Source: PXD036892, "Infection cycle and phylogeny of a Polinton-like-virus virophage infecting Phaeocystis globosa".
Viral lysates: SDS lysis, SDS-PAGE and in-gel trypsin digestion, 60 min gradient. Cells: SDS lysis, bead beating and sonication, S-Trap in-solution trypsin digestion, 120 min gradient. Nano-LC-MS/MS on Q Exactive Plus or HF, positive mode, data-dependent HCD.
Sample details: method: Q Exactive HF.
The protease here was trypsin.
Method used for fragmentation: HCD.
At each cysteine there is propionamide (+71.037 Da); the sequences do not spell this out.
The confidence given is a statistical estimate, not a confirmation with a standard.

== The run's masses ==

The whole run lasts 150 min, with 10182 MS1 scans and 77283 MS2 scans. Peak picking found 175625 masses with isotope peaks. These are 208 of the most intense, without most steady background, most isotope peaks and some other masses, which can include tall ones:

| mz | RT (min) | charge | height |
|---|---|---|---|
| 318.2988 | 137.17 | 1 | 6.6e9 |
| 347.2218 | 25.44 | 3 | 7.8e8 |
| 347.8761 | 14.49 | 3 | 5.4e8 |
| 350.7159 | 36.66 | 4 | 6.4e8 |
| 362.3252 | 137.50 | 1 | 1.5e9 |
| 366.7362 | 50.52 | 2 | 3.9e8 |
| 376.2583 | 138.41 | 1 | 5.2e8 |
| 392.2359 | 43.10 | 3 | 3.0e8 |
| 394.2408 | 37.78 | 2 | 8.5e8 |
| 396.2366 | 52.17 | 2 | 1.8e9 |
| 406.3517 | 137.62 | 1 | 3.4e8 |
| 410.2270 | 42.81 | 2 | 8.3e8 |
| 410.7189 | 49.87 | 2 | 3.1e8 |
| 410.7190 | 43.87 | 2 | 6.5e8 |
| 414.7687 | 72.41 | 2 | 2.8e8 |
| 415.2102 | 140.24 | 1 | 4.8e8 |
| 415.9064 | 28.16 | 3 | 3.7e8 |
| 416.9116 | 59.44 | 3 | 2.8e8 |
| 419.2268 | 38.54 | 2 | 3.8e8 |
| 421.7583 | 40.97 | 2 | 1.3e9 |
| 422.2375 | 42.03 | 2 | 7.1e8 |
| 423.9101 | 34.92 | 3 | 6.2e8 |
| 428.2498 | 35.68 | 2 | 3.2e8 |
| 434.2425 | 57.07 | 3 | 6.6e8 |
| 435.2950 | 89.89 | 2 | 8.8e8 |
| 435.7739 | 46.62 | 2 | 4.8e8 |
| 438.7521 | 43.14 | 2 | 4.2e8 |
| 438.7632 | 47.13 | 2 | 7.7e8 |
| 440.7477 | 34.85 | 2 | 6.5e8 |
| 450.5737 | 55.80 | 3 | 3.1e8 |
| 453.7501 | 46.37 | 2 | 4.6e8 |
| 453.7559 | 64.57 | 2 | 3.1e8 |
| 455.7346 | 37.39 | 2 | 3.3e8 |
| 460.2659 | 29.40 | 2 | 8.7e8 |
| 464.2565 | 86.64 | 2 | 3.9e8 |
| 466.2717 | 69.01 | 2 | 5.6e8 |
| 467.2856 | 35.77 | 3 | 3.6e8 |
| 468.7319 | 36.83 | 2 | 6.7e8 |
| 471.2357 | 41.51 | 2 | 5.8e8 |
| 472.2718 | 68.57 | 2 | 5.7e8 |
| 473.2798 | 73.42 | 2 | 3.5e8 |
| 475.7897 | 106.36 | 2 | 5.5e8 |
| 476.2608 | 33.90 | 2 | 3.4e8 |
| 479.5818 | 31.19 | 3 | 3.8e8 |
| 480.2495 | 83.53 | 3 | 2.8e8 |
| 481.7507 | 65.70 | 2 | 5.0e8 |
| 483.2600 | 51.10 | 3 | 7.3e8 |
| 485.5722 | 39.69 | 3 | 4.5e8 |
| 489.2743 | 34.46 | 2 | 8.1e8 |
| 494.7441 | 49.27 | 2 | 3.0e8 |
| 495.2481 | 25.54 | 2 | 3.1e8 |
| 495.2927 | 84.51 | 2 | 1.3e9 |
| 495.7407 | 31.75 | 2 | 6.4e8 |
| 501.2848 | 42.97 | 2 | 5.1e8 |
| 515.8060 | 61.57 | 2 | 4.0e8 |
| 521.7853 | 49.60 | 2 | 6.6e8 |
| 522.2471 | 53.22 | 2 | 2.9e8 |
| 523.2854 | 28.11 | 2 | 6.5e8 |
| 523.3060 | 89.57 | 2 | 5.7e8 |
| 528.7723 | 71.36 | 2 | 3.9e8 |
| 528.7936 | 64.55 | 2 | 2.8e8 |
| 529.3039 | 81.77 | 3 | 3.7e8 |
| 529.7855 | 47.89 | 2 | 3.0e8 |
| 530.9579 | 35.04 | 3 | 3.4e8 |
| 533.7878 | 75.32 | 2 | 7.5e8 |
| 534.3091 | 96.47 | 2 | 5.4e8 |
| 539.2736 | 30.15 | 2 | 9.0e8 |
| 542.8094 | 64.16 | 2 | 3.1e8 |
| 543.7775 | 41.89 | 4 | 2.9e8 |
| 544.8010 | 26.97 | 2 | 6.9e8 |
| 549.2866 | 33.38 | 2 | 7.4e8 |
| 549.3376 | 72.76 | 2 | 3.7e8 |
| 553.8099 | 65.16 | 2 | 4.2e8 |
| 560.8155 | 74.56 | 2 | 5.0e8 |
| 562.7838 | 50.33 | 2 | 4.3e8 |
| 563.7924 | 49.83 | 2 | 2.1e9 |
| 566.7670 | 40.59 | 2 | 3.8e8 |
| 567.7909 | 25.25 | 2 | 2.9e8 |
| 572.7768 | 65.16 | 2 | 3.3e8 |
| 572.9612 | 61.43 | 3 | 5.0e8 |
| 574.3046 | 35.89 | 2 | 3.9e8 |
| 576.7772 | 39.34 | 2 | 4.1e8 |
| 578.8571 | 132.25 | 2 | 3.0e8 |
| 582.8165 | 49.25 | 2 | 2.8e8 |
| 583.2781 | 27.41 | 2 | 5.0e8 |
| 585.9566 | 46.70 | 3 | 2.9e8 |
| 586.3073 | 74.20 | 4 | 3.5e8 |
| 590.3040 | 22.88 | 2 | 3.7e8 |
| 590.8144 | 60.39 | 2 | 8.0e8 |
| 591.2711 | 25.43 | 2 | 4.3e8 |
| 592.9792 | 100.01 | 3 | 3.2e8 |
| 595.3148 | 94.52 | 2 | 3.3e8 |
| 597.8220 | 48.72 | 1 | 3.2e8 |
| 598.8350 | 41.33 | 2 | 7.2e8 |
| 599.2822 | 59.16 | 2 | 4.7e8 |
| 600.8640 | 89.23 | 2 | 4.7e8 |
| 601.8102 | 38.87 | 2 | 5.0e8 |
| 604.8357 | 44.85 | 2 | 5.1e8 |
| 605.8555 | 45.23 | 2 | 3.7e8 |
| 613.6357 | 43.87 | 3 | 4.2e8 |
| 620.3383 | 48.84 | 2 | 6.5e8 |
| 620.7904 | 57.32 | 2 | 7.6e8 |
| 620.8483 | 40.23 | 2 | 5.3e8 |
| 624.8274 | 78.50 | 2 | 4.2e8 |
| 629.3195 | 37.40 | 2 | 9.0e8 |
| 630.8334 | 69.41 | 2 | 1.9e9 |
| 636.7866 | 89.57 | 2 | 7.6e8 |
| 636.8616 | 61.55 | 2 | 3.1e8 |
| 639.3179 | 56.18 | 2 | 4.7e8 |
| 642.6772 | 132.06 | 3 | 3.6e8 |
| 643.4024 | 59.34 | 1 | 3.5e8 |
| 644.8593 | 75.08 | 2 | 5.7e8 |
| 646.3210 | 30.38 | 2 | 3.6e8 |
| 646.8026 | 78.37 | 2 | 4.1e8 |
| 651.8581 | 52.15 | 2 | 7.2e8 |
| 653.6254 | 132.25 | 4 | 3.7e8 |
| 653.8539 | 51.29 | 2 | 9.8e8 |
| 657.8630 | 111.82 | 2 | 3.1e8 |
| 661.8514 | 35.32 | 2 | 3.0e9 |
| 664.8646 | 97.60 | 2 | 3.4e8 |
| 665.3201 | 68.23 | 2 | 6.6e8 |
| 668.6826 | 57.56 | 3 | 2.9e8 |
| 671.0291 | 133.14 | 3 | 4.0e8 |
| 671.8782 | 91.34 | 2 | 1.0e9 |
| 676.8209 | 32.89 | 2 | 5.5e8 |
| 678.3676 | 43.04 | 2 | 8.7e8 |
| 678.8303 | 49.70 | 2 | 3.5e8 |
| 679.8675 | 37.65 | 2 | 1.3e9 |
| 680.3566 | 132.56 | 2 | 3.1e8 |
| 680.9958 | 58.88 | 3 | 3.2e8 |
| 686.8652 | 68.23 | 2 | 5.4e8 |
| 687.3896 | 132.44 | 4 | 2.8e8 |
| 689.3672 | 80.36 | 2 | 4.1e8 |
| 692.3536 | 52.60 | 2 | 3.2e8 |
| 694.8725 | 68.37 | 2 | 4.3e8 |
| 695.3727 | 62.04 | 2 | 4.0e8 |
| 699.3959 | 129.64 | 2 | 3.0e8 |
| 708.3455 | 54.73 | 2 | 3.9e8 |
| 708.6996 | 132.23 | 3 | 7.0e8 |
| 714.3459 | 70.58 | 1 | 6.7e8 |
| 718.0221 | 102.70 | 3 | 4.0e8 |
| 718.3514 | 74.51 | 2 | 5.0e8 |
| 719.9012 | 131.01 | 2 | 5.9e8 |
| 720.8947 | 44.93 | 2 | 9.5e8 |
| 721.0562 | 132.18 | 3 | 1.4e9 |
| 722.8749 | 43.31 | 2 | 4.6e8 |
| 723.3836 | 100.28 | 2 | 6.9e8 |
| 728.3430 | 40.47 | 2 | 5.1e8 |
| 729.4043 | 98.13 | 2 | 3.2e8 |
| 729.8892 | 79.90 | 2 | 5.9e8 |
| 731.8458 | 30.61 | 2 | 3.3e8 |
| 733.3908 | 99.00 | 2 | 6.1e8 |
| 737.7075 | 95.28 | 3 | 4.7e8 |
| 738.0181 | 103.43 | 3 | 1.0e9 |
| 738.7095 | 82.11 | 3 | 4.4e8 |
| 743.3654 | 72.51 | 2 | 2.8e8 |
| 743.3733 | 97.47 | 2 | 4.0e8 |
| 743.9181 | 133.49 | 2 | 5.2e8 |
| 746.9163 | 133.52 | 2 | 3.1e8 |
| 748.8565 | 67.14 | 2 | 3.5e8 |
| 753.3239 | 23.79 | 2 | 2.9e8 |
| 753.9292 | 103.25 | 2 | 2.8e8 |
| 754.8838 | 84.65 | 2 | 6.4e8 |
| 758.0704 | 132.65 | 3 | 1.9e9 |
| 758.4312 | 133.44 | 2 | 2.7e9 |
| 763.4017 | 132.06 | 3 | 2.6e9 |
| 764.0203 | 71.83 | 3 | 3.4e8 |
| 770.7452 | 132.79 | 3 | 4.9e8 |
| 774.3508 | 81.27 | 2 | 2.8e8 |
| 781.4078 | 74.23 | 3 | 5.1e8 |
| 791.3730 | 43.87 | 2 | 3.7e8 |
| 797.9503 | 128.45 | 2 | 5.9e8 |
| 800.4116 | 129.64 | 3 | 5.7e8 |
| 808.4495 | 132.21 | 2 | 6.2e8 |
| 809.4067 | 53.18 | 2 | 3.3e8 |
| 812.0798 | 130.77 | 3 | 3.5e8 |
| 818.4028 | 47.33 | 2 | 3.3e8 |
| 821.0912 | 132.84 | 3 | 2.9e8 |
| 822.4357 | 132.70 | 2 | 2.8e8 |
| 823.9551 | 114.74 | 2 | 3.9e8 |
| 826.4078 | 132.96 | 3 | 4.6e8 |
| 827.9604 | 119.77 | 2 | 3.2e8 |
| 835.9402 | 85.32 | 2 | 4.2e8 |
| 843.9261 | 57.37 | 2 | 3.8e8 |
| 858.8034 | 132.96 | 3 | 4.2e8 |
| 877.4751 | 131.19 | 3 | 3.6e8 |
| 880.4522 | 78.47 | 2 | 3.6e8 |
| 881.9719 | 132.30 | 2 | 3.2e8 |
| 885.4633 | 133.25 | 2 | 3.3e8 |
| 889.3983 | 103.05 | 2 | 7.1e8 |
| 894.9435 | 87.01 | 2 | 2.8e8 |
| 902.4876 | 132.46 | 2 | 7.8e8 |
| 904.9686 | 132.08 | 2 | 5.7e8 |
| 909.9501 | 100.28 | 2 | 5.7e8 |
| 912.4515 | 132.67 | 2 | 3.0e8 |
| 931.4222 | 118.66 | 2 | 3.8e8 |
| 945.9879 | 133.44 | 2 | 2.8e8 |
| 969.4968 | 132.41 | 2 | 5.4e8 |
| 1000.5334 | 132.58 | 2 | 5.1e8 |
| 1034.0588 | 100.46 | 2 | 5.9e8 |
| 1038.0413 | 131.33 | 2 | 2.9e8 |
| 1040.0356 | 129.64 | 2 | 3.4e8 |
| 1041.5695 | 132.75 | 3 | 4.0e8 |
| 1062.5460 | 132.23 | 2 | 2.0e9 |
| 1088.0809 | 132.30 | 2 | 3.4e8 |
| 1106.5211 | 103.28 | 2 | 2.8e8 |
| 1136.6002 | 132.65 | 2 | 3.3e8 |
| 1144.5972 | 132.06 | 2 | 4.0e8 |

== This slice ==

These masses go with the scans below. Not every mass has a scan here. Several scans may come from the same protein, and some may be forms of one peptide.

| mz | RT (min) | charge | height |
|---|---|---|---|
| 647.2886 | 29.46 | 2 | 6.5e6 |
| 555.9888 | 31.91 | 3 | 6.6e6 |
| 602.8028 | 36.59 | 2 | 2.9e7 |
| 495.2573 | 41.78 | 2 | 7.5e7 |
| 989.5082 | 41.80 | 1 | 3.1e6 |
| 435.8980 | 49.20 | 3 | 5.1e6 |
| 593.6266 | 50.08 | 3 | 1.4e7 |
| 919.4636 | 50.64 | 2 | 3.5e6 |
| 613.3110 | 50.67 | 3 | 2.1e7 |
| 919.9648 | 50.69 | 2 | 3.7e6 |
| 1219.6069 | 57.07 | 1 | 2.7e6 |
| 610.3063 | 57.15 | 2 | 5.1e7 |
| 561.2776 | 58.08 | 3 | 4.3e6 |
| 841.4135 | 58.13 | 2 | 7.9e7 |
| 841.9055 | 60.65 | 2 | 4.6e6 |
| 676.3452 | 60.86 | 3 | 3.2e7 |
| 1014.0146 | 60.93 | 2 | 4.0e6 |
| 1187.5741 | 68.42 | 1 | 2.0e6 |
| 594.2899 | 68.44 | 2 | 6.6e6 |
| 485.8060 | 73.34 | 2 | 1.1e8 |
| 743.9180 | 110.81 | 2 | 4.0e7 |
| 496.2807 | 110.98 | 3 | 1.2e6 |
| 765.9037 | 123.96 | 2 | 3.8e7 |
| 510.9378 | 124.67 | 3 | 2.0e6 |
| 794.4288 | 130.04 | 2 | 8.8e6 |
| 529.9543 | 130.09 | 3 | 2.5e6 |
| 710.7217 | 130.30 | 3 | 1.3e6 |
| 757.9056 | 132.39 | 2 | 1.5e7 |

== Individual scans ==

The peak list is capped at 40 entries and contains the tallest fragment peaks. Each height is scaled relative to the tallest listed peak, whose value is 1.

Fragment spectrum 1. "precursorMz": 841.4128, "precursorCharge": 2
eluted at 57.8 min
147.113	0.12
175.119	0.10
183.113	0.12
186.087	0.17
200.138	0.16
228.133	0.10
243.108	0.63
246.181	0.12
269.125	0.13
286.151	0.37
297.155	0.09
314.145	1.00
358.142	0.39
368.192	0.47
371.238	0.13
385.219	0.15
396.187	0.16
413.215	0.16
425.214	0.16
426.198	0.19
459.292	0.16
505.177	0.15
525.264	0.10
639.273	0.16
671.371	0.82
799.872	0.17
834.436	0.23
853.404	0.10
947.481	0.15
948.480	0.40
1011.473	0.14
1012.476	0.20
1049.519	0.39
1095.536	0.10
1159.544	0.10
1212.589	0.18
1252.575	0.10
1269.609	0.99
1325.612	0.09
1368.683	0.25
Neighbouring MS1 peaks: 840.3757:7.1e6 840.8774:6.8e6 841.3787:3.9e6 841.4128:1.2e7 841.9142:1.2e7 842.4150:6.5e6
Peptide call: GANAVGYTNYPDNVVK 99%
Source protein: Pyruvate carboxylase (PANT1444_LOCUS3709, A0A7S0HFK9, Phaeocystis antarctica)
Peak labels:
147.113: y1 +K
246.181: y2 +V
459.292: y4 +NV
671.371: y6 +PD
834.436: y7 +Y
948.480: y8 +N
1049.519: y9 +T
525.264: y9 2+
1212.589: y10 +Y
1269.609: y11 +G
1368.683: y12 +V
243.108: b3 +GAN
314.145: b4 +A
413.215: b5 +V
1252.575: y11-NH3
396.187: b5-NH3
286.151: a4
385.219: a5
186.087: internal AN
228.133: internal AVG
426.198: internal PDNV

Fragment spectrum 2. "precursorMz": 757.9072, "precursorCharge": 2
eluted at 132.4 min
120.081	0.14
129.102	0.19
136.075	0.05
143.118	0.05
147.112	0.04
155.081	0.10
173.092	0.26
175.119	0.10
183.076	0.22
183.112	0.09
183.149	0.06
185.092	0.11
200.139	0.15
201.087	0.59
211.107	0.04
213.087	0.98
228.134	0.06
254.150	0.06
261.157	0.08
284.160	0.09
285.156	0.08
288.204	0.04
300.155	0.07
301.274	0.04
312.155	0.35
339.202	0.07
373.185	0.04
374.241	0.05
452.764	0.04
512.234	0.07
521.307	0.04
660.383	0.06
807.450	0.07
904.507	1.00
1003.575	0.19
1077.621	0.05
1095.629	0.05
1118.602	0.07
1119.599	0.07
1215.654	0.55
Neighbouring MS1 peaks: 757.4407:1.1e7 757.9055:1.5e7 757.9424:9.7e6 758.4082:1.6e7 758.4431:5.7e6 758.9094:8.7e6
Peptide call: EAVPDVPFQMLLR 99%
Source protein: Pyruvate carboxylase (PANT1444_LOCUS3709, A0A7S0HFK9, Phaeocystis antarctica)
Peak labels:
175.119: y1 +R
288.204: y2 +L
660.383: y5 +QML
807.450: y6 +F
904.507: y7 +P
1003.575: y8 +V
1118.602: y9 +D
1215.654: y10 +P
201.087: b2 +EA
300.155: b3 +V
512.234: b5 +PD
183.076: b2-H2O
173.092: a2
185.092: internal PD-CO
213.087: internal PD
312.155: internal VPD
373.185: internal PFQ
120.081: immonium F
1119.599: y9 iso1

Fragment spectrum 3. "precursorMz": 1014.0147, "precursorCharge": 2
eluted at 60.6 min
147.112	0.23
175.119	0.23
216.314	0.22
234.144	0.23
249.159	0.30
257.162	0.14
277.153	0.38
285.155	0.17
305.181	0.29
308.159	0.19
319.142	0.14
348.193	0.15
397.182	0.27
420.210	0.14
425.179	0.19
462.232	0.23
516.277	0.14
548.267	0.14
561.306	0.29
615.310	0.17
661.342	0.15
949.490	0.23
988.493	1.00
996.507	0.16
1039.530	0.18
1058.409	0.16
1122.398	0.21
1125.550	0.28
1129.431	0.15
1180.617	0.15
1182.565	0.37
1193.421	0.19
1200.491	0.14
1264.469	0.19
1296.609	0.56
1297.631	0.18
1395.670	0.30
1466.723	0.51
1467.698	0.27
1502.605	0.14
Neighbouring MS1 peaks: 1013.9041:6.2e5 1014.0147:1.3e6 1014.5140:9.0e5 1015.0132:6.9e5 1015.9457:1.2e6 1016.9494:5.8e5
Peptide call: YLANVAVNGHP[+15.9949]AELGADATK 50% / something else 50%
Source protein: Pyruvate carboxylase (PANT1444_LOCUS3709, A0A7S0HFK9, Phaeocystis antarctica), if the peptide is right
Peak labels:
147.112: y1 +K
988.493: y10
1125.550: y11 +H
1182.565: y12 +G
1296.609: y13 +N
1395.670: y14 +V
1466.723: y15 +A
277.153: b2 +YL
348.193: b3 +A
462.232: b4 +N
561.306: b5 +V
1039.530: b10
615.310: b6-NH3
249.159: a2
285.155: internal ANV

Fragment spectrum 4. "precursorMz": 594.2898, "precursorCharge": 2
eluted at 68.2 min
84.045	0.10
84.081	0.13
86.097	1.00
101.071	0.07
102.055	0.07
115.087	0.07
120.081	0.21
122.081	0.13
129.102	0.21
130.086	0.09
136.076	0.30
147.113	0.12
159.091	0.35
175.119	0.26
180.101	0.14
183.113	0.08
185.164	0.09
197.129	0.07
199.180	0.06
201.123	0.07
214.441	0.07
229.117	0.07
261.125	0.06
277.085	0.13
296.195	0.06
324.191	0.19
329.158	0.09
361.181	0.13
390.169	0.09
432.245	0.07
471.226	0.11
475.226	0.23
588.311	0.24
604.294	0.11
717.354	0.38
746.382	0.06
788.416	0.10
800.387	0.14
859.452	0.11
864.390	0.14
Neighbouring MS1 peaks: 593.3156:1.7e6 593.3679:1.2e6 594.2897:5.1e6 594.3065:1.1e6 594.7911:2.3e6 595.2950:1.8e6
Peptide call: [-17.0265]-QVIM[+15.9949]ELNGER 99%
Source protein: Pyruvate carboxylase (PANT1444_LOCUS3709, A0A7S0HFK9, Phaeocystis antarctica)
Peak labels:
175.119: y1 +R
361.181: y3 +GE
475.226: y4 +N
588.311: y5 +L
717.354: y6 +E
864.390: y7 +M[+15.9949]
324.191: b3 +[-17.0265]-QVI
471.226: b4 +M[+15.9949]
800.387: y7-CH4SO
84.045: a1
183.113: a2
296.195: a3
261.125: internal IM[+15.9949]
277.085: internal M[+15.9949]E
390.169: internal IM[+15.9949]E
86.097: immonium L/I
101.071: immonium Q
102.055: immonium E

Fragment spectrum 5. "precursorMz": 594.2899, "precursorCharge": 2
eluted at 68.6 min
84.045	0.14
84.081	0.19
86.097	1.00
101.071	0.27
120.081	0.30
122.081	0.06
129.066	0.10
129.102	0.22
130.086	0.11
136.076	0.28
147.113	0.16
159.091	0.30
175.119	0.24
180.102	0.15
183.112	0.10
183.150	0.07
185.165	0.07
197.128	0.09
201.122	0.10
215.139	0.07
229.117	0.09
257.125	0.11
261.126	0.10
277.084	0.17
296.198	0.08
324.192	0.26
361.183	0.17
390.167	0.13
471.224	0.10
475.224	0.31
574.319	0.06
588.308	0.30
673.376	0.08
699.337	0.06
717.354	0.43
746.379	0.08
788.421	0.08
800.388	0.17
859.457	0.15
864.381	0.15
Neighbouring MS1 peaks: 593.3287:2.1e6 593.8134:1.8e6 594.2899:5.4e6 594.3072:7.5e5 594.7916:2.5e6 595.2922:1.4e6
Same precursor as scan 4 and at about the same time. Recurring here: scan 4's b3, b4, y1, y3, y4, y5, y6 and y7.
Peptide call: [-17.0265]-QVIM[+15.9949]ELNGER 99%
Source protein: Pyruvate carboxylase (PANT1444_LOCUS3709, A0A7S0HFK9, Phaeocystis antarctica)
Peak labels:
175.119: y1 +R
361.183: y3 +GE
475.224: y4 +N
588.308: y5 +L
717.354: y6 +E
864.381: y7 +M[+15.9949]
324.192: b3 +[-17.0265]-QVI
471.224: b4 +M[+15.9949]
699.337: y6-H2O
800.388: y7-CH4SO
84.045: a1
183.112: a2
296.198: a3
261.126: internal IM[+15.9949]
277.084: internal M[+15.9949]E
390.167: internal IM[+15.9949]E
86.097: immonium L/I
101.071: immonium Q

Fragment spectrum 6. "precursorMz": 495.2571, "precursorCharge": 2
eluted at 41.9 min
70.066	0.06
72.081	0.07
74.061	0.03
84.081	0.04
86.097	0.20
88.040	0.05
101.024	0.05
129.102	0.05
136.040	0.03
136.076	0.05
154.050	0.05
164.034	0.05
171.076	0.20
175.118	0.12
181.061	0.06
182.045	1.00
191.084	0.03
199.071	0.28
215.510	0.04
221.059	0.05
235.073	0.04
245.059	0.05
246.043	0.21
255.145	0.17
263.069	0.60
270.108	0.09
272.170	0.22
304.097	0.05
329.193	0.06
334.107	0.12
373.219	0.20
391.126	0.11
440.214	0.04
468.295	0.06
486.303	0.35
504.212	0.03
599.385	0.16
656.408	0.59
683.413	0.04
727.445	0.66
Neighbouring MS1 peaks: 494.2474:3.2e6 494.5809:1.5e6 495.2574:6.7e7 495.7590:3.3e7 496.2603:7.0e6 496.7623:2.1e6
Peptide call: DM[+15.9949]AGLLTPR 99%
Source protein: Pyruvate carboxylase (PANT1444_LOCUS3709, A0A7S0HFK9, Phaeocystis antarctica)
Peak labels:
175.118: y1 +R
272.170: y2 +P
373.219: y3 +T
486.303: y4 +L
599.385: y5 +L
656.408: y6 +G
727.445: y7 +A
263.069: b2 +DM[+15.9949]
334.107: b3 +A
391.126: b4 +G
504.212: b5 +L
255.145: y2-NH3
468.295: y4-H2O
199.071: b2-CH4SO
245.059: b2-H2O
270.108: b3-CH4SO
440.214: b5-CH4SO
88.040: a1
235.073: a2
70.066: immonium P
74.061: immonium T
86.097: immonium L/I

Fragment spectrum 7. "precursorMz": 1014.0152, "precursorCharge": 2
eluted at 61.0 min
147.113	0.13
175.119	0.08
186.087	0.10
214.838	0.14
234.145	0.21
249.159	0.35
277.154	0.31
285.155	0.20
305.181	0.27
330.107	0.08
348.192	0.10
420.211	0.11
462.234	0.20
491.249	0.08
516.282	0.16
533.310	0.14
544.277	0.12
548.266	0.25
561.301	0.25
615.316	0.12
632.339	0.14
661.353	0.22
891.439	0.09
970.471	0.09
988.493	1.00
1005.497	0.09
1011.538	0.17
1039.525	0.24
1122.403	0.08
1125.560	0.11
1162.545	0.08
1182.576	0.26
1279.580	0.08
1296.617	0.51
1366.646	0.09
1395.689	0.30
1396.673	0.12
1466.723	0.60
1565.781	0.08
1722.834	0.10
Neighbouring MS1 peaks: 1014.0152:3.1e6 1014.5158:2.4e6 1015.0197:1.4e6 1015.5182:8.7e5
Peptide call: no reliable match

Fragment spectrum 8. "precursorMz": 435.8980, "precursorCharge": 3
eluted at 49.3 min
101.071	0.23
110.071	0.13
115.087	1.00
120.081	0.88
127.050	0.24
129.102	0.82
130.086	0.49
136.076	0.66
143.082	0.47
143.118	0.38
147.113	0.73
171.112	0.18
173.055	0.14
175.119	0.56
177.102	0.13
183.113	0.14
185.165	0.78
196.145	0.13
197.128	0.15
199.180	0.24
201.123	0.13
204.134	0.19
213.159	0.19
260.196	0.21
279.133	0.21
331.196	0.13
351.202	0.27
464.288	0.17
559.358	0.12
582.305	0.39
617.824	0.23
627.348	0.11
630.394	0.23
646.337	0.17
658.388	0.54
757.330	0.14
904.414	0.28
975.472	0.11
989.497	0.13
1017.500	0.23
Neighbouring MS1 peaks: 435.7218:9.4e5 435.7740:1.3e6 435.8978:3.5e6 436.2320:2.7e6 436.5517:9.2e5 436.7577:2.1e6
Peptide call: unassigned

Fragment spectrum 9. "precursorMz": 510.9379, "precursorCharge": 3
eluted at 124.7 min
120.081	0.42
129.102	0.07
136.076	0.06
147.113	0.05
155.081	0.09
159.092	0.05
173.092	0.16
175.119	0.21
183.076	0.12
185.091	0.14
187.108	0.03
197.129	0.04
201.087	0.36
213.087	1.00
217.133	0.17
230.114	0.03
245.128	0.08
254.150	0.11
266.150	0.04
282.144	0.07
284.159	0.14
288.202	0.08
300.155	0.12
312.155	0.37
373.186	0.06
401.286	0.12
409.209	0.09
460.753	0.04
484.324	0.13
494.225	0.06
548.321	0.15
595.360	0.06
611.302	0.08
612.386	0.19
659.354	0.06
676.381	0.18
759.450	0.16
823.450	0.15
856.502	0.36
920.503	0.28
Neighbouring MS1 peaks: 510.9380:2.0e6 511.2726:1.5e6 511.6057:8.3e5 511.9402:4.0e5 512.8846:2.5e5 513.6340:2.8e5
Against scan 2, the neutral mass is about 15.99 Da heavier. Shared peaks include that scan's b2, b3, y1 and y2. Moved by the same mass: scan 2's y5 to 676.381, y6 to 823.450, y7 to 920.503.
Peptide call: EAVPDVPFQM[+15.9949]LLR 99%
Source protein: Pyruvate carboxylase (PANT1444_LOCUS3709, A0A7S0HFK9, Phaeocystis antarctica)
Peak labels:
175.119: y1 +R
288.202: y2 +L
401.286: y3 +L
548.321: y4 +M[+15.9949]
676.381: y5 +Q
823.450: y6 +F
920.503: y7 +P
460.753: y7 2+
201.087: b2 +EA
300.155: b3 +V
611.302: b6 +PDV
484.324: y4-CH4SO
266.150: y4-NH3 2+
659.354: y5-NH3
759.450: y6-CH4SO
856.502: y7-CH4SO
183.076: b2-H2O
282.144: b3-H2O
494.225: b5-H2O
173.092: a2
185.091: internal PD-CO
197.129: internal VP
213.087: internal PD
217.133: internal PF-CO
245.128: internal PF
312.155: internal VPD
373.186: internal PFQ
409.209: internal PDVP
120.081: immonium F

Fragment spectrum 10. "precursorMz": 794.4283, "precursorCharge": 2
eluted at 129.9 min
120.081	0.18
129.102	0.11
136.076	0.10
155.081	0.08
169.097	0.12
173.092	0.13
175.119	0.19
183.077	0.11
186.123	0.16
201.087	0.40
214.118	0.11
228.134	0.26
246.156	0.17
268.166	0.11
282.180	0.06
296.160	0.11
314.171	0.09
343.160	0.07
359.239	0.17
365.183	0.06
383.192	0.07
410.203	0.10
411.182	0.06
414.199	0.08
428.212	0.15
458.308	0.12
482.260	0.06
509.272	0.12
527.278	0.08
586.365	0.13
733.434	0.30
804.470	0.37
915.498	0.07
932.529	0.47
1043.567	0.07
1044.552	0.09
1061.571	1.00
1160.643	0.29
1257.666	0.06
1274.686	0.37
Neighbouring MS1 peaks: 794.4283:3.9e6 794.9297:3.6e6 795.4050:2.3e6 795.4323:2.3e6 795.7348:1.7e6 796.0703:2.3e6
Peptide call: EAINVEQAFQVIAR 99%
Source protein: Uncharacterized protein (PANT1444_LOCUS6977, A0A7S0EE79, Phaeocystis antarctica)
Peak labels:
175.119: y1 +R
246.156: y2 +A
359.239: y3 +I
458.308: y4 +V
586.365: y5 +Q
733.434: y6 +F
804.470: y7 +A
932.529: y8 +Q
1061.571: y9 +E
1160.643: y10 +V
1274.686: y11 +N
201.087: b2 +EA
314.171: b3 +I
428.212: b4 +N
527.278: b5 +V
915.498: y8-NH3
1043.567: y9-H2O
1044.552: y9-NH3
1257.666: y11-NH3
183.077: b2-H2O
296.160: b3-H2O
410.203: b4-H2O
411.182: b4-NH3
509.272: b5-H2O
173.092: a2
186.123: internal NV-CO
214.118: internal NV
228.134: internal IN
343.160: internal NVE
120.081: immonium F

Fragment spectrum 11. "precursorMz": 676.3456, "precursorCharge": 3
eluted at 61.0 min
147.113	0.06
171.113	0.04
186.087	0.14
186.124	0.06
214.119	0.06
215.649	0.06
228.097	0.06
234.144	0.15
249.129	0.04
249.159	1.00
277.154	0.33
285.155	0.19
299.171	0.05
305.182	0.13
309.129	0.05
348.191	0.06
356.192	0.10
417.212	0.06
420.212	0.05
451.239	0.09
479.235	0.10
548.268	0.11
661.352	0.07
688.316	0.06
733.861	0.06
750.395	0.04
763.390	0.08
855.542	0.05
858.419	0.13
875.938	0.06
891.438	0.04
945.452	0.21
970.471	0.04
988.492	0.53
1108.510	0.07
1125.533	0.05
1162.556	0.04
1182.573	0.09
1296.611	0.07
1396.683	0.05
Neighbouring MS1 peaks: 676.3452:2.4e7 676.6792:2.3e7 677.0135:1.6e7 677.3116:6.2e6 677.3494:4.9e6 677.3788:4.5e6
Peptide call: unknown

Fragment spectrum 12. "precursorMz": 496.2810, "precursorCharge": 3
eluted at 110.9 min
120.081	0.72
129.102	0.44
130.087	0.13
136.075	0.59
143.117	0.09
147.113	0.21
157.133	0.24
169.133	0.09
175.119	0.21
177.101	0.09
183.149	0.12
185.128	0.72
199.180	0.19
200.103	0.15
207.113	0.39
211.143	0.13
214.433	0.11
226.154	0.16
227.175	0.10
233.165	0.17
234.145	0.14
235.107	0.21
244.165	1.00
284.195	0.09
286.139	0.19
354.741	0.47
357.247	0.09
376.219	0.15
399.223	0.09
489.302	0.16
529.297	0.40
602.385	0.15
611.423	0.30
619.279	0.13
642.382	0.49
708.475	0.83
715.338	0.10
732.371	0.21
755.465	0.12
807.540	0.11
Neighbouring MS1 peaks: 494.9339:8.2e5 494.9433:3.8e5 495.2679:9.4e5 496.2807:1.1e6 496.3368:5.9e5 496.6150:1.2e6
Peptide call: AYAQANLLLGDIPK 99%
Source protein: Pyruvate carboxylase (PANT1444_LOCUS3709, A0A7S0HFK9, Phaeocystis antarctica)
Peak labels:
147.113: y1 +K
244.165: y2 +P
357.247: y3 +I
529.297: y5 +GD
642.382: y6 +L
755.465: y7 +L
235.107: b2 +AY
619.279: b6
732.371: b7 +L
129.102: y1-H2O
130.087: y1-NH3
226.154: y2-H2O
715.338: b7-NH3
207.113: a2
284.195: internal LLG
286.139: internal LGD
399.223: internal LLGD
136.075: immonium Y

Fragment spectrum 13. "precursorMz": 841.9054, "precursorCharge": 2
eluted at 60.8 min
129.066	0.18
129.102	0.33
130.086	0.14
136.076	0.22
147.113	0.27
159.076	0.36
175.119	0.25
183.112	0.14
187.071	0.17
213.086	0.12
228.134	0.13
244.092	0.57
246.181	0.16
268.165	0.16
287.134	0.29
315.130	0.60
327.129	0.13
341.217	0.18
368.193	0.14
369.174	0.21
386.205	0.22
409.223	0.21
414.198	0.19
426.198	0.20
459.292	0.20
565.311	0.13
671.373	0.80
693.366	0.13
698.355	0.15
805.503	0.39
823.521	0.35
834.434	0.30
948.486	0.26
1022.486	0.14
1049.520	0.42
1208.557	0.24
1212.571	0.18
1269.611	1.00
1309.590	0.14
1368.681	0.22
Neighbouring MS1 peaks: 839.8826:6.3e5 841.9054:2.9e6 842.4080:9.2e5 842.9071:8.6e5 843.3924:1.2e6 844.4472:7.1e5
Compared with scan 1, the neutral mass is about 0.99 Da heavier. Shared peaks include scan 1's y2, y4, y6, y7, y8, y9, y11 and y12. Moved by the same mass: scan 1's b3 to 244.092, b4 to 315.130, b5 to 414.198.
Peptide call: GAN[+0.9840]AVGYTNYPDNVVK 98%
Source protein: Pyruvate carboxylase (PANT1444_LOCUS3709, A0A7S0HFK9, Phaeocystis antarctica)
Peak labels:
147.113: y1 +K
246.181: y2 +V
459.292: y4 +NV
671.373: y6 +PD
834.434: y7 +Y
948.486: y8 +N
1049.520: y9 +T
1269.611: y11 +GY
1368.681: y12 +V
129.066: b2 +GA
244.092: b3 +N[+0.9840]
315.130: b4 +A
414.198: b5 +V
129.102: y1-H2O
130.086: y1-NH3
287.134: a4
386.205: a5
159.076: internal AN[+0.9840]-CO
187.071: internal AN[+0.9840]
213.086: internal PD
228.134: internal AVG
327.129: internal PDN
426.198: internal PDNV
136.076: immonium Y

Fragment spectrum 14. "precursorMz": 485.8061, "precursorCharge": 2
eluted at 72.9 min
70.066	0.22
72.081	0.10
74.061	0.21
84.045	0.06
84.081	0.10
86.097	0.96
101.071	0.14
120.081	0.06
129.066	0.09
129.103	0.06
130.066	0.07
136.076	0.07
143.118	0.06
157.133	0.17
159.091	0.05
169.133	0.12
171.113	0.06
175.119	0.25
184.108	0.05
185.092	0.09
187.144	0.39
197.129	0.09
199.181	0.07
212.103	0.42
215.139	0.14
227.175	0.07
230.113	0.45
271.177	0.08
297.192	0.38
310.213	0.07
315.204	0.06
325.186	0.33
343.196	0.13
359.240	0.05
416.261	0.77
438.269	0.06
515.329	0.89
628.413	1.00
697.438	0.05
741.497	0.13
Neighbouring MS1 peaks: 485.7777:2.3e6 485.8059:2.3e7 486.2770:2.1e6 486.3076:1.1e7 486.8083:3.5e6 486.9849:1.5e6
Peptide call: GATILVGALR 99%
Source protein: Pyruvate carboxylase (PANT1444_LOCUS3709, A0A7S0HFK9, Phaeocystis antarctica)
Peak labels:
175.119: y1 +R
359.240: y3 +AL
416.261: y4 +G
515.329: y5 +V
628.413: y6 +L
741.497: y7 +I
129.066: b2 +GA
230.113: b3 +T
343.196: b4 +I
271.177: y2-NH3
212.103: b3-H2O
325.186: b4-H2O
438.269: b5-H2O
101.071: a2
315.204: a4
187.144: internal TI-CO
197.129: internal TI-H2O
199.181: internal IL-CO
215.139: internal TI
227.175: internal IL
72.081: immonium V
74.061: immonium T
86.097: immonium L/I

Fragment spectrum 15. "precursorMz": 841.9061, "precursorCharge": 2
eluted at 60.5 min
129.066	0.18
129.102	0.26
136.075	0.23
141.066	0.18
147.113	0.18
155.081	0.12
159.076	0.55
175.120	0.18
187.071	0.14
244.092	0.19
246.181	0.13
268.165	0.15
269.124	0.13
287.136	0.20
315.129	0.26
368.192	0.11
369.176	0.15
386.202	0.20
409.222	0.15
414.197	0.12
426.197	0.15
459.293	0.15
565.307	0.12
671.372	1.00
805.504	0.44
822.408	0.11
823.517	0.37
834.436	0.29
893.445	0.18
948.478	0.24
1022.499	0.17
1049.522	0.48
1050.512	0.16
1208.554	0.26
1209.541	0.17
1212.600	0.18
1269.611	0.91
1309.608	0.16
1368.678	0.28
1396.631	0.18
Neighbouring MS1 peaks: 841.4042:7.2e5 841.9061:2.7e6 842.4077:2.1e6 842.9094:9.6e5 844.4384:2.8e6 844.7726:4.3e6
Same precursor as scan 13 and at about the same time. Shared peaks include that scan's y2, y4, y6, y7, y8, y9, y11 and y12.
Peptide call: GAN[+0.9840]AVGYTNYPDNVVK 98%
Source protein: Pyruvate carboxylase (PANT1444_LOCUS3709, A0A7S0HFK9, Phaeocystis antarctica)
Peak labels:
147.113: y1 +K
246.181: y2 +V
459.293: y4 +NV
671.372: y6 +PD
834.436: y7 +Y
948.478: y8 +N
1049.522: y9 +T
1269.611: y11 +GY
1368.678: y12 +V
129.066: b2 +GA
244.092: b3 +N[+0.9840]
315.129: b4 +A
414.197: b5 +V
129.102: y1-H2O
287.136: a4
386.202: a5
159.076: internal AN[+0.9840]-CO
187.071: internal AN[+0.9840]
426.197: internal PDNV
136.075: immonium Y

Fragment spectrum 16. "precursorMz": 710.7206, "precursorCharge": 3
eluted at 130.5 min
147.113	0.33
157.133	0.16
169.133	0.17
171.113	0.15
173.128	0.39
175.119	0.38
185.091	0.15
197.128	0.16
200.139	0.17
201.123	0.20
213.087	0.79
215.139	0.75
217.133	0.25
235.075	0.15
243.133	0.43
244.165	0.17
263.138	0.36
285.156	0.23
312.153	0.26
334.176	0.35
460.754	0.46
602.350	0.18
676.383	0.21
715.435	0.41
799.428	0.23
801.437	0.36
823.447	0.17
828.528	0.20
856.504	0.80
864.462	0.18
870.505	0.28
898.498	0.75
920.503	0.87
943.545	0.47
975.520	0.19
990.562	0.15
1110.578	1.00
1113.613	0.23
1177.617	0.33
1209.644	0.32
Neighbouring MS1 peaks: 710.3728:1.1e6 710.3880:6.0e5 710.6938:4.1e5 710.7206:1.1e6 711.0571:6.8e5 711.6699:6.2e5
Peptide call: LESLREAVPDVPFQM[+15.9949]LLR via the M+1 peak 90%
Source protein: Pyruvate carboxylase (PANT1444_LOCUS3709, A0A7S0HFK9, Phaeocystis antarctica)
Peak labels:
175.119: y1 +R
676.383: y5
823.447: y6 +F
920.503: y7 +P
460.754: y7 2+
243.133: b2 +LE
799.428: b7
898.498: b8 +V
1110.578: b10 +PD
1209.644: b11 +V
856.504: y7-CH4SO
312.153: b3-H2O
215.139: a2
870.505: a8
169.133: internal VP-CO
171.113: internal AV
173.128: internal SL-CO
185.091: internal PD-CO
197.128: internal VP
201.123: internal SL
213.087: internal PD

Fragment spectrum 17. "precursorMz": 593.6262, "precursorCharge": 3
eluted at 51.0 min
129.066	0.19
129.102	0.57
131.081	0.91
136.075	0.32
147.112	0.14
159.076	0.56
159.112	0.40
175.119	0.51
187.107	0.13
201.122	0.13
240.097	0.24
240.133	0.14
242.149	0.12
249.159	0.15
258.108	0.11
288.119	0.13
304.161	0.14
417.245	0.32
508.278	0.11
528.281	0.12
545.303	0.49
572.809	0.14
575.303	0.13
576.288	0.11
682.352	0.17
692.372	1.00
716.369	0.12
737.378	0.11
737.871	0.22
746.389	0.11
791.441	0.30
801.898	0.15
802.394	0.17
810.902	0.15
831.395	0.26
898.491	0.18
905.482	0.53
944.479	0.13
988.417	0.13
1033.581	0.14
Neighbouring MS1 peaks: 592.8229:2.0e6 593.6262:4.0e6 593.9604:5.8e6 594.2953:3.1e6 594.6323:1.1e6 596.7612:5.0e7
Peptide call: unknown

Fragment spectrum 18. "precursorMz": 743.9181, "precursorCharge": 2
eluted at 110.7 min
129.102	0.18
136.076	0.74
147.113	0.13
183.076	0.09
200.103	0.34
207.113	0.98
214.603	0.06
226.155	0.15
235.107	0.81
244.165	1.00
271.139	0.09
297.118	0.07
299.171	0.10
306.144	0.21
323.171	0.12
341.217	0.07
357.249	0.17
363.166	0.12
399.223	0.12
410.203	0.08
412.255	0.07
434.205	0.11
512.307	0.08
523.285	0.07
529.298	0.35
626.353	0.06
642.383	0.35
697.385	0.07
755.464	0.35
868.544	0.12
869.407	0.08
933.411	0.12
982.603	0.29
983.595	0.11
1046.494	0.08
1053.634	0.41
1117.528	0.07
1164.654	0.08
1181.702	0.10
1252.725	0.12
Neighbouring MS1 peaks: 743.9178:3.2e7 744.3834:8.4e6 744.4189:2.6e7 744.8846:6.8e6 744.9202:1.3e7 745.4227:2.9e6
Same neutral mass as scan 12, at another charge and at about the same time. The peaks in common include scan 12's b2, y1, y2, y3, y5, y6 and y7.
Peptide call: AYAQANLLLGDIPK 99%
Source protein: Pyruvate carboxylase (PANT1444_LOCUS3709, A0A7S0HFK9, Phaeocystis antarctica)
Peak labels:
147.113: y1 +K
244.165: y2 +P
357.249: y3 +I
529.298: y5 +GD
642.383: y6 +L
755.464: y7 +L
868.544: y8 +L
982.603: y9 +N
1053.634: y10 +A
1181.702: y11 +Q
1252.725: y12 +A
235.107: b2 +AY
306.144: b3 +A
434.205: b4 +Q
129.102: y1-H2O
226.155: y2-H2O
1164.654: y11-NH3
207.113: a2
200.103: internal AQ
271.139: internal AQA
299.171: internal ANL
341.217: internal NLL
363.166: internal YAQ
399.223: internal LLGD
412.255: internal ANLL
136.076: immonium Y

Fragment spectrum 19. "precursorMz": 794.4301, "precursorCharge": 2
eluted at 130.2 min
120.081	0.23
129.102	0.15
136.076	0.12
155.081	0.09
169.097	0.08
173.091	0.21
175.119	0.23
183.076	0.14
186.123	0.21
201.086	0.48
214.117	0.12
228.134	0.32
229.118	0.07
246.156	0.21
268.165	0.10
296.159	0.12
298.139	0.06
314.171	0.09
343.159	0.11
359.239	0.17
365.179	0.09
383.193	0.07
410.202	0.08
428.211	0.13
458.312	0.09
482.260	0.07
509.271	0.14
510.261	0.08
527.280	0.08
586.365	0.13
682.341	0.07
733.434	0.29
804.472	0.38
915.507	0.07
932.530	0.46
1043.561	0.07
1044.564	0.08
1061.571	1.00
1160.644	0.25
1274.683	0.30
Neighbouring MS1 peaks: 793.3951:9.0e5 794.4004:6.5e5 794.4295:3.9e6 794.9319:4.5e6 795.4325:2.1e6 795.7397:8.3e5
The same precursor as scan 10 and at about the same time. Recurring here: scan 10's y4, y5, y6, y7, y8, y9, y10 and y11.
Peptide call: EAINVEQAFQVIAR 99%
Source protein: Uncharacterized protein (PANT1444_LOCUS6977, A0A7S0EE79, Phaeocystis antarctica)
Peak labels:
175.119: y1 +R
246.156: y2 +A
359.239: y3 +I
458.312: y4 +V
586.365: y5 +Q
733.434: y6 +F
804.472: y7 +A
932.530: y8 +Q
1061.571: y9 +E
1160.644: y10 +V
1274.683: y11 +N
201.086: b2 +EA
314.171: b3 +I
428.211: b4 +N
527.280: b5 +V
915.507: y8-NH3
1043.561: y9-H2O
183.076: b2-H2O
296.159: b3-H2O
410.202: b4-H2O
509.271: b5-H2O
173.091: a2
186.123: internal NV-CO
214.117: internal NV
228.134: internal IN
229.118: internal VE
343.159: internal NVE
120.081: immonium F
1044.564: y9-H2O iso1

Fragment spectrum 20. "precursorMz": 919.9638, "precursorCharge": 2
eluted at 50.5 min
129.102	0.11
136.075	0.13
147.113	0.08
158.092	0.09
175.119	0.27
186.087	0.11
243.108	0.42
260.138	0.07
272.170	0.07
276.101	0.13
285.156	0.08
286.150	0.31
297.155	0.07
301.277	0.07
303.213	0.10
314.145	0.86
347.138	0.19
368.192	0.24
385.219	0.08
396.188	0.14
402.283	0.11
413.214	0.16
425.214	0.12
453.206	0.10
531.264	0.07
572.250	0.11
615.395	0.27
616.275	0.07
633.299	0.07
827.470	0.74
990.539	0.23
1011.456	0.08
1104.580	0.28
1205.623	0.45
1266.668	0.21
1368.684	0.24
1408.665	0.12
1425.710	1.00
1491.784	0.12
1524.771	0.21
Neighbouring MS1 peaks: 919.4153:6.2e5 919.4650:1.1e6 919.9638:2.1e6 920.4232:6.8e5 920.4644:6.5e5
Peptide call: GANAVGYTNYPDNVVKR via the M+1 peak 99%
Source protein: Pyruvate carboxylase (PANT1444_LOCUS3709, A0A7S0HFK9, Phaeocystis antarctica)
Peak labels:
175.119: y1 +R
303.213: y2 +K
402.283: y3 +V
615.395: y5 +NV
827.470: y7 +PD
990.539: y8 +Y
1104.580: y9 +N
1205.623: y10 +T
1368.684: y11 +Y
1425.710: y12 +G
1524.771: y13 +V
243.108: b3 +GAN
314.145: b4 +A
413.214: b5 +V
633.299: b7 +GY
1011.456: b10 +TNY
158.092: y1-NH3
396.188: b5-NH3
453.206: b6-NH3
616.275: b7-NH3
286.150: a4
385.219: a5
186.087: internal AN
285.156: internal NAV
136.075: immonium Y

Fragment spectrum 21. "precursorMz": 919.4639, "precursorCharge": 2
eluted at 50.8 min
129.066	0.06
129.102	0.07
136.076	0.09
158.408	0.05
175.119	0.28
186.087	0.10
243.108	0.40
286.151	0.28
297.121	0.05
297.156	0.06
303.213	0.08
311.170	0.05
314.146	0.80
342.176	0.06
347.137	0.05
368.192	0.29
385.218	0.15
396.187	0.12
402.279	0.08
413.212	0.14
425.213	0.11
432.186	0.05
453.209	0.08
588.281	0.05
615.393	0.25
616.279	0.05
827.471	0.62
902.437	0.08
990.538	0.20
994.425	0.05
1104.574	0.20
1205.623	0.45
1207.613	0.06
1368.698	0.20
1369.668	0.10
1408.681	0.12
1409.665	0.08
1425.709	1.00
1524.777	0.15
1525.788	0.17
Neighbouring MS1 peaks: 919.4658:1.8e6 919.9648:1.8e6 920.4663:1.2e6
Against scan 1, this peptide measures about 156.10 Da heavier. The peaks in common include scan 1's b3, b4 and b5. Shifted by that mass: scan 1's y1 to 303.213 (y2 here), y2 to 402.279 (y3 here), y4 to 615.393 (y5 here), y6 to 827.471 (y7 here), y7 to 990.538 (y8 here).
Peptide call: GANAVGYTNYPDNVVKR 99%
Source protein: Pyruvate carboxylase (PANT1444_LOCUS3709, A0A7S0HFK9, Phaeocystis antarctica)
Peak labels:
175.119: y1 +R
303.213: y2 +K
402.279: y3 +V
615.393: y5 +NV
827.471: y7 +PD
990.538: y8 +Y
1104.574: y9 +N
1205.623: y10 +T
1368.698: y11 +Y
1425.709: y12 +G
1524.777: y13 +V
129.066: b2 +GA
243.108: b3 +N
314.146: b4 +A
413.212: b5 +V
1408.681: y12-NH3
297.121: b4-NH3
396.187: b5-NH3
453.209: b6-NH3
994.425: b10-NH3
286.151: a4
385.218: a5
186.087: internal AN
342.176: internal NAVG
136.076: immonium Y
1525.788: y13 iso1

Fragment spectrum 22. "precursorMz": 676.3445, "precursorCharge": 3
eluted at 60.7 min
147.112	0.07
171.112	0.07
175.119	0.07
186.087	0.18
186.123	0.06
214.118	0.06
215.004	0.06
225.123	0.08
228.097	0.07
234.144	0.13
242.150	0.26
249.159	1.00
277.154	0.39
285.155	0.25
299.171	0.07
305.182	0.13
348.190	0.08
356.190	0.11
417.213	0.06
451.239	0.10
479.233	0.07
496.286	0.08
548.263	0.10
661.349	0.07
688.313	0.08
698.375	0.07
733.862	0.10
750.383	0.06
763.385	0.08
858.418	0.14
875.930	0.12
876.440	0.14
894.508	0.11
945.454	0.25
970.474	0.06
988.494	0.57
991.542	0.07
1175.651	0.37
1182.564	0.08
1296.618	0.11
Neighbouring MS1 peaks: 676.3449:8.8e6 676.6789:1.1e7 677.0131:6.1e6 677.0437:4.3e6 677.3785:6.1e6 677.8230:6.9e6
Peptide call: YLANVAVNGHP[+15.9949]AELGADATK 35% / something else 65%
Source protein: Pyruvate carboxylase (PANT1444_LOCUS3709, A0A7S0HFK9, Phaeocystis antarctica), if the peptide is right
Peak labels:
147.112: y1 +K
988.494: y10
1182.564: y12 +GH
1296.618: y13 +N
733.862: y15 2+ +AV
875.930: y18 2+ +ANV
277.154: b2 +YL
348.190: b3 +A
858.418: y9-NH3
970.474: y10-H2O
249.159: a2
171.112: internal VA
186.087: internal AN
186.123: internal NV-CO
214.118: internal NV
242.150: internal LGA
285.155: internal ANV
299.171: internal LAN
356.190: internal ANVA
876.440: y18 2+ iso1

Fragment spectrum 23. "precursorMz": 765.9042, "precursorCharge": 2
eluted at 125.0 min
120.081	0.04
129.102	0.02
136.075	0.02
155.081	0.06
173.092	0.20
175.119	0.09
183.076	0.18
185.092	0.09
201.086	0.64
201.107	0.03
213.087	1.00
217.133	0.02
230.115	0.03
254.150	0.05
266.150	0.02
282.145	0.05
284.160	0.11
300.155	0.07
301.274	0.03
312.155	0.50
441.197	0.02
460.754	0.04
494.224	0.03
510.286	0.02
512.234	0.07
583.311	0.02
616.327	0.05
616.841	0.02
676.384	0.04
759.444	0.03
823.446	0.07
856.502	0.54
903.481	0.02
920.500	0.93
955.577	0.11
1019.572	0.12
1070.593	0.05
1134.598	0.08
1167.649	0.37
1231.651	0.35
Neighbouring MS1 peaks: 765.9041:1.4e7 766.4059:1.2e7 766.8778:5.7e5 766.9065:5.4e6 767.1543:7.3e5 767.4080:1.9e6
The same neutral mass as scan 9, in a different charge state and at about the same time. Recurring here: that scan's b2, b3, y1, y5, y6, y7 and y7 2+.
Peptide call: EAVPDVPFQM[+15.9949]LLR 99%
Source protein: Pyruvate carboxylase (PANT1444_LOCUS3709, A0A7S0HFK9, Phaeocystis antarctica)
Peak labels:
175.119: y1 +R
676.384: y5
823.446: y6 +F
920.500: y7 +P
460.754: y7 2+
1019.572: y8 +V
510.286: y8 2+
1134.598: y9 +D
1231.651: y10 +P
616.327: y10 2+
201.086: b2 +EA
300.155: b3 +V
512.234: b5 +PD
856.502: y7-CH4SO
903.481: y7-NH3
955.577: y8-CH4SO
1070.593: y9-CH4SO
1167.649: y10-CH4SO
183.076: b2-H2O
282.145: b3-H2O
494.224: b5-H2O
173.092: a2
185.092: internal PD-CO
213.087: internal PD
312.155: internal VPD
120.081: immonium F

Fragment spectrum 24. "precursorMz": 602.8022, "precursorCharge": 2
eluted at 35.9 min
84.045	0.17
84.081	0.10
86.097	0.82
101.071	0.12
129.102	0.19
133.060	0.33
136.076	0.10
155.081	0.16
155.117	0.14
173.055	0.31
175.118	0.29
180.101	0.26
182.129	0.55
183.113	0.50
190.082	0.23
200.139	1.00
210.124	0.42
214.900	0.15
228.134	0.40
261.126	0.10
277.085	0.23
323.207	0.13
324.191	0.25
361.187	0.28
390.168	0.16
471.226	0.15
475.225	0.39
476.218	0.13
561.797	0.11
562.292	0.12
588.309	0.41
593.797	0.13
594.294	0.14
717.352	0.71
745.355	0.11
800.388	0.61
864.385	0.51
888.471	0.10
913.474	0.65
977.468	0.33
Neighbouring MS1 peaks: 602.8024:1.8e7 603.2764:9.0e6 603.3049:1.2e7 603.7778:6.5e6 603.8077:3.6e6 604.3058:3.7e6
Relative to scan 5, this peptide measures about 17.02 Da heavier. Shared peaks include scan 5's y1, y4, y5, y6 and y7.
Peptide call: QVIM[+15.9949]ELNGER 99%
Source protein: Pyruvate carboxylase (PANT1444_LOCUS3709, A0A7S0HFK9, Phaeocystis antarctica)
Peak labels:
175.118: y1 +R
475.225: y4 +NGE
588.309: y5 +L
717.352: y6 +E
864.385: y7 +M[+15.9949]
977.468: y8 +I
228.134: b2 +QV
800.388: y7-CH4SO
913.474: y8-CH4SO
210.124: b2-H2O
323.207: b3-H2O
324.191: b3-NH3
471.226: b4-NH3
101.071: a1
200.139: a2
593.797: prec-H2O 2+
594.294: prec-NH3 2+
261.126: internal IM[+15.9949]
277.085: internal M[+15.9949]E
390.168: internal IM[+15.9949]E
84.045: immonium E-H2O
86.097: immonium L/I

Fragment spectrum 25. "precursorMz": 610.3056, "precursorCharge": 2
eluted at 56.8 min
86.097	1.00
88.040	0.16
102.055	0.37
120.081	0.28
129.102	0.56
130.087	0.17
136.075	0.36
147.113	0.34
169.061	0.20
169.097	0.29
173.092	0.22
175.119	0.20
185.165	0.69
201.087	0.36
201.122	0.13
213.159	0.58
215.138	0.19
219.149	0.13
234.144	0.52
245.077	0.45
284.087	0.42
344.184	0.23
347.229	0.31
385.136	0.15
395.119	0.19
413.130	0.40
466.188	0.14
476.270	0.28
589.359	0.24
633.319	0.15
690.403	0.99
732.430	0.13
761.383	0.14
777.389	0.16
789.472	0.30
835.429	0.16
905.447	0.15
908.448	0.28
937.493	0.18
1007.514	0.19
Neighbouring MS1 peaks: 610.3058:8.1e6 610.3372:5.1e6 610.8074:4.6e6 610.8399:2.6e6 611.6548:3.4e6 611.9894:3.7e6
Peptide call: EGDEVTLEISK 99%
Source protein: Pyruvate carboxylase (PANT1444_LOCUS3709, A0A7S0HFK9, Phaeocystis antarctica)
Peak labels:
147.113: y1 +K
234.144: y2 +S
347.229: y3 +I
476.270: y4 +E
589.359: y5 +L
690.403: y6 +T
789.472: y7 +V
129.102: y1-H2O
130.087: y1-NH3
169.061: b2-H2O
284.087: b3-H2O
413.130: b4-H2O
102.055: a1
201.122: internal VT
215.138: internal TL
245.077: internal DE
344.184: internal TLE
86.097: immonium L/I
88.040: immonium D
Apparently also in the isolation window: LVVFQEAAQSK, 2+, precursor 610.34. Ions: b2 213.159, y6 633.319, y7 761.383, y8 908.448, y9 1007.514

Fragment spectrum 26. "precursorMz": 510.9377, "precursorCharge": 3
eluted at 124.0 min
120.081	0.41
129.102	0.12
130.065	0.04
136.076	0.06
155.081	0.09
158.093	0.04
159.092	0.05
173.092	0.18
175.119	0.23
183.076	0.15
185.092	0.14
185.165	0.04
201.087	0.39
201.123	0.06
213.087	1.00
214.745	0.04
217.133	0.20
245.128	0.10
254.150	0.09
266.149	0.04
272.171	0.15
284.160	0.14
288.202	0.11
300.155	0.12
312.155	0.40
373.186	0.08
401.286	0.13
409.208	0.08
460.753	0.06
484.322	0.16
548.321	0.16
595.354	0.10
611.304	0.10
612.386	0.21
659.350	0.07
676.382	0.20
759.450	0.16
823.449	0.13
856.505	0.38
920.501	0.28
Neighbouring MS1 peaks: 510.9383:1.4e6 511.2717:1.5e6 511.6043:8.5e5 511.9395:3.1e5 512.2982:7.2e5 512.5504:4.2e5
The same precursor as scan 9. Recurring here: that scan's y1, y2, y3, y4, y5, y6, y7 and y7 2+.
Peptide call: EAVPDVPFQM[+15.9949]LLR 99%
Source protein: Pyruvate carboxylase (PANT1444_LOCUS3709, A0A7S0HFK9, Phaeocystis antarctica)
Peak labels:
175.119: y1 +R
288.202: y2 +L
401.286: y3 +L
548.321: y4 +M[+15.9949]
676.382: y5 +Q
823.449: y6 +F
920.501: y7 +P
460.753: y7 2+
201.087: b2 +EA
300.155: b3 +V
611.304: b6 +PDV
158.093: y1-NH3
484.322: y4-CH4SO
266.149: y4-NH3 2+
612.386: y5-CH4SO
659.350: y5-NH3
759.450: y6-CH4SO
856.505: y7-CH4SO
183.076: b2-H2O
173.092: a2
185.092: internal PD-CO
213.087: internal PD
217.133: internal PF-CO
245.128: internal PF
312.155: internal VPD
373.186: internal PFQ
409.208: internal PDVP
120.081: immonium F

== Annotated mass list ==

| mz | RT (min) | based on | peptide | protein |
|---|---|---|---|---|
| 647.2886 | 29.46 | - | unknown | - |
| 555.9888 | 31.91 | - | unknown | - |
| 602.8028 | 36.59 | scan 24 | QVIM[+15.9949]ELNGER | Pyruvate carboxylase (A0A7S0HFK9) |
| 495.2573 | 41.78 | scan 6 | DM[+15.9949]AGLLTPR | Pyruvate carboxylase (A0A7S0HFK9) |
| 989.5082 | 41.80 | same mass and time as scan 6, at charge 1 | DM[+15.9949]AGLLTPR | Pyruvate carboxylase (A0A7S0HFK9) |
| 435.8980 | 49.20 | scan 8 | unknown | - |
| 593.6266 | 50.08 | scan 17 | unknown | - |
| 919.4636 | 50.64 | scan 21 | GANAVGYTNYPDNVVKR | Pyruvate carboxylase (A0A7S0HFK9) |
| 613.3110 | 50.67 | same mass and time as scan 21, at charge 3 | GANAVGYTNYPDNVVKR | Pyruvate carboxylase (A0A7S0HFK9) |
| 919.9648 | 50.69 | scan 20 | GANAVGYTNYPDNVVKR via the M+1 peak | Pyruvate carboxylase (A0A7S0HFK9) |
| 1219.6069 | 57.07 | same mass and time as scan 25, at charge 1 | EGDEVTLEISK | Pyruvate carboxylase (A0A7S0HFK9) |
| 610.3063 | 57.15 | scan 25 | EGDEVTLEISK | Pyruvate carboxylase (A0A7S0HFK9) |
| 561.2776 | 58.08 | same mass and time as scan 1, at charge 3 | GANAVGYTNYPDNVVK | Pyruvate carboxylase (A0A7S0HFK9) |
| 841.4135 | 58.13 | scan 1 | GANAVGYTNYPDNVVK | Pyruvate carboxylase (A0A7S0HFK9) |
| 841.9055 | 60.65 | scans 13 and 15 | GAN[+0.9840]AVGYTNYPDNVVK | Pyruvate carboxylase (A0A7S0HFK9) |
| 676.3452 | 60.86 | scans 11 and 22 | YLANVAVNGHP[+15.9949]AELGADATK (only a guess) | Pyruvate carboxylase (A0A7S0HFK9), if the peptide is right |
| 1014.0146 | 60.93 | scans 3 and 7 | YLANVAVNGHP[+15.9949]AELGADATK (uncertain) | Pyruvate carboxylase (A0A7S0HFK9), if the peptide is right |
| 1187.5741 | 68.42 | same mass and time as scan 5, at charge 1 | [-17.0265]-QVIM[+15.9949]ELNGER | Pyruvate carboxylase (A0A7S0HFK9) |
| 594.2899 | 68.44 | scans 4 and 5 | [-17.0265]-QVIM[+15.9949]ELNGER | Pyruvate carboxylase (A0A7S0HFK9) |
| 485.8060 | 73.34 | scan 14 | GATILVGALR | Pyruvate carboxylase (A0A7S0HFK9) |
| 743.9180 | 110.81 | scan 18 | AYAQANLLLGDIPK | Pyruvate carboxylase (A0A7S0HFK9) |
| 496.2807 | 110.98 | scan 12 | AYAQANLLLGDIPK | Pyruvate carboxylase (A0A7S0HFK9) |
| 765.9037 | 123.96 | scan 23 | EAVPDVPFQM[+15.9949]LLR | Pyruvate carboxylase (A0A7S0HFK9) |
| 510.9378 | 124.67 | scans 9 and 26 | EAVPDVPFQM[+15.9949]LLR | Pyruvate carboxylase (A0A7S0HFK9) |
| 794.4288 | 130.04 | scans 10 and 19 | EAINVEQAFQVIAR | Uncharacterized protein (A0A7S0EE79) |
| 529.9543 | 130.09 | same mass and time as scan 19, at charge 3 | EAINVEQAFQVIAR | Uncharacterized protein (A0A7S0EE79) |
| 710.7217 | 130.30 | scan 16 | LESLREAVPDVPFQM[+15.9949]LLR via the M+1 peak | Pyruvate carboxylase (A0A7S0HFK9) |
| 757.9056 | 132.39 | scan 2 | EAVPDVPFQMLLR | Pyruvate carboxylase (A0A7S0HFK9) |

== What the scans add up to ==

- Scans 1, 2, 4, 5, 6, 9, 12, 13, 14, 15, 16, 18, 20, 21, 23, 24, 25 and 26: 9 peptides of Pyruvate carboxylase (PANT1444_LOCUS3709, A0A7S0HFK9, Phaeocystis antarctica). These scans cover residues 649-683, 764-782, 913-926, 1070-1080 and 1101-1110 of its 1209 residues. Scans 3 and 22 may belong here too.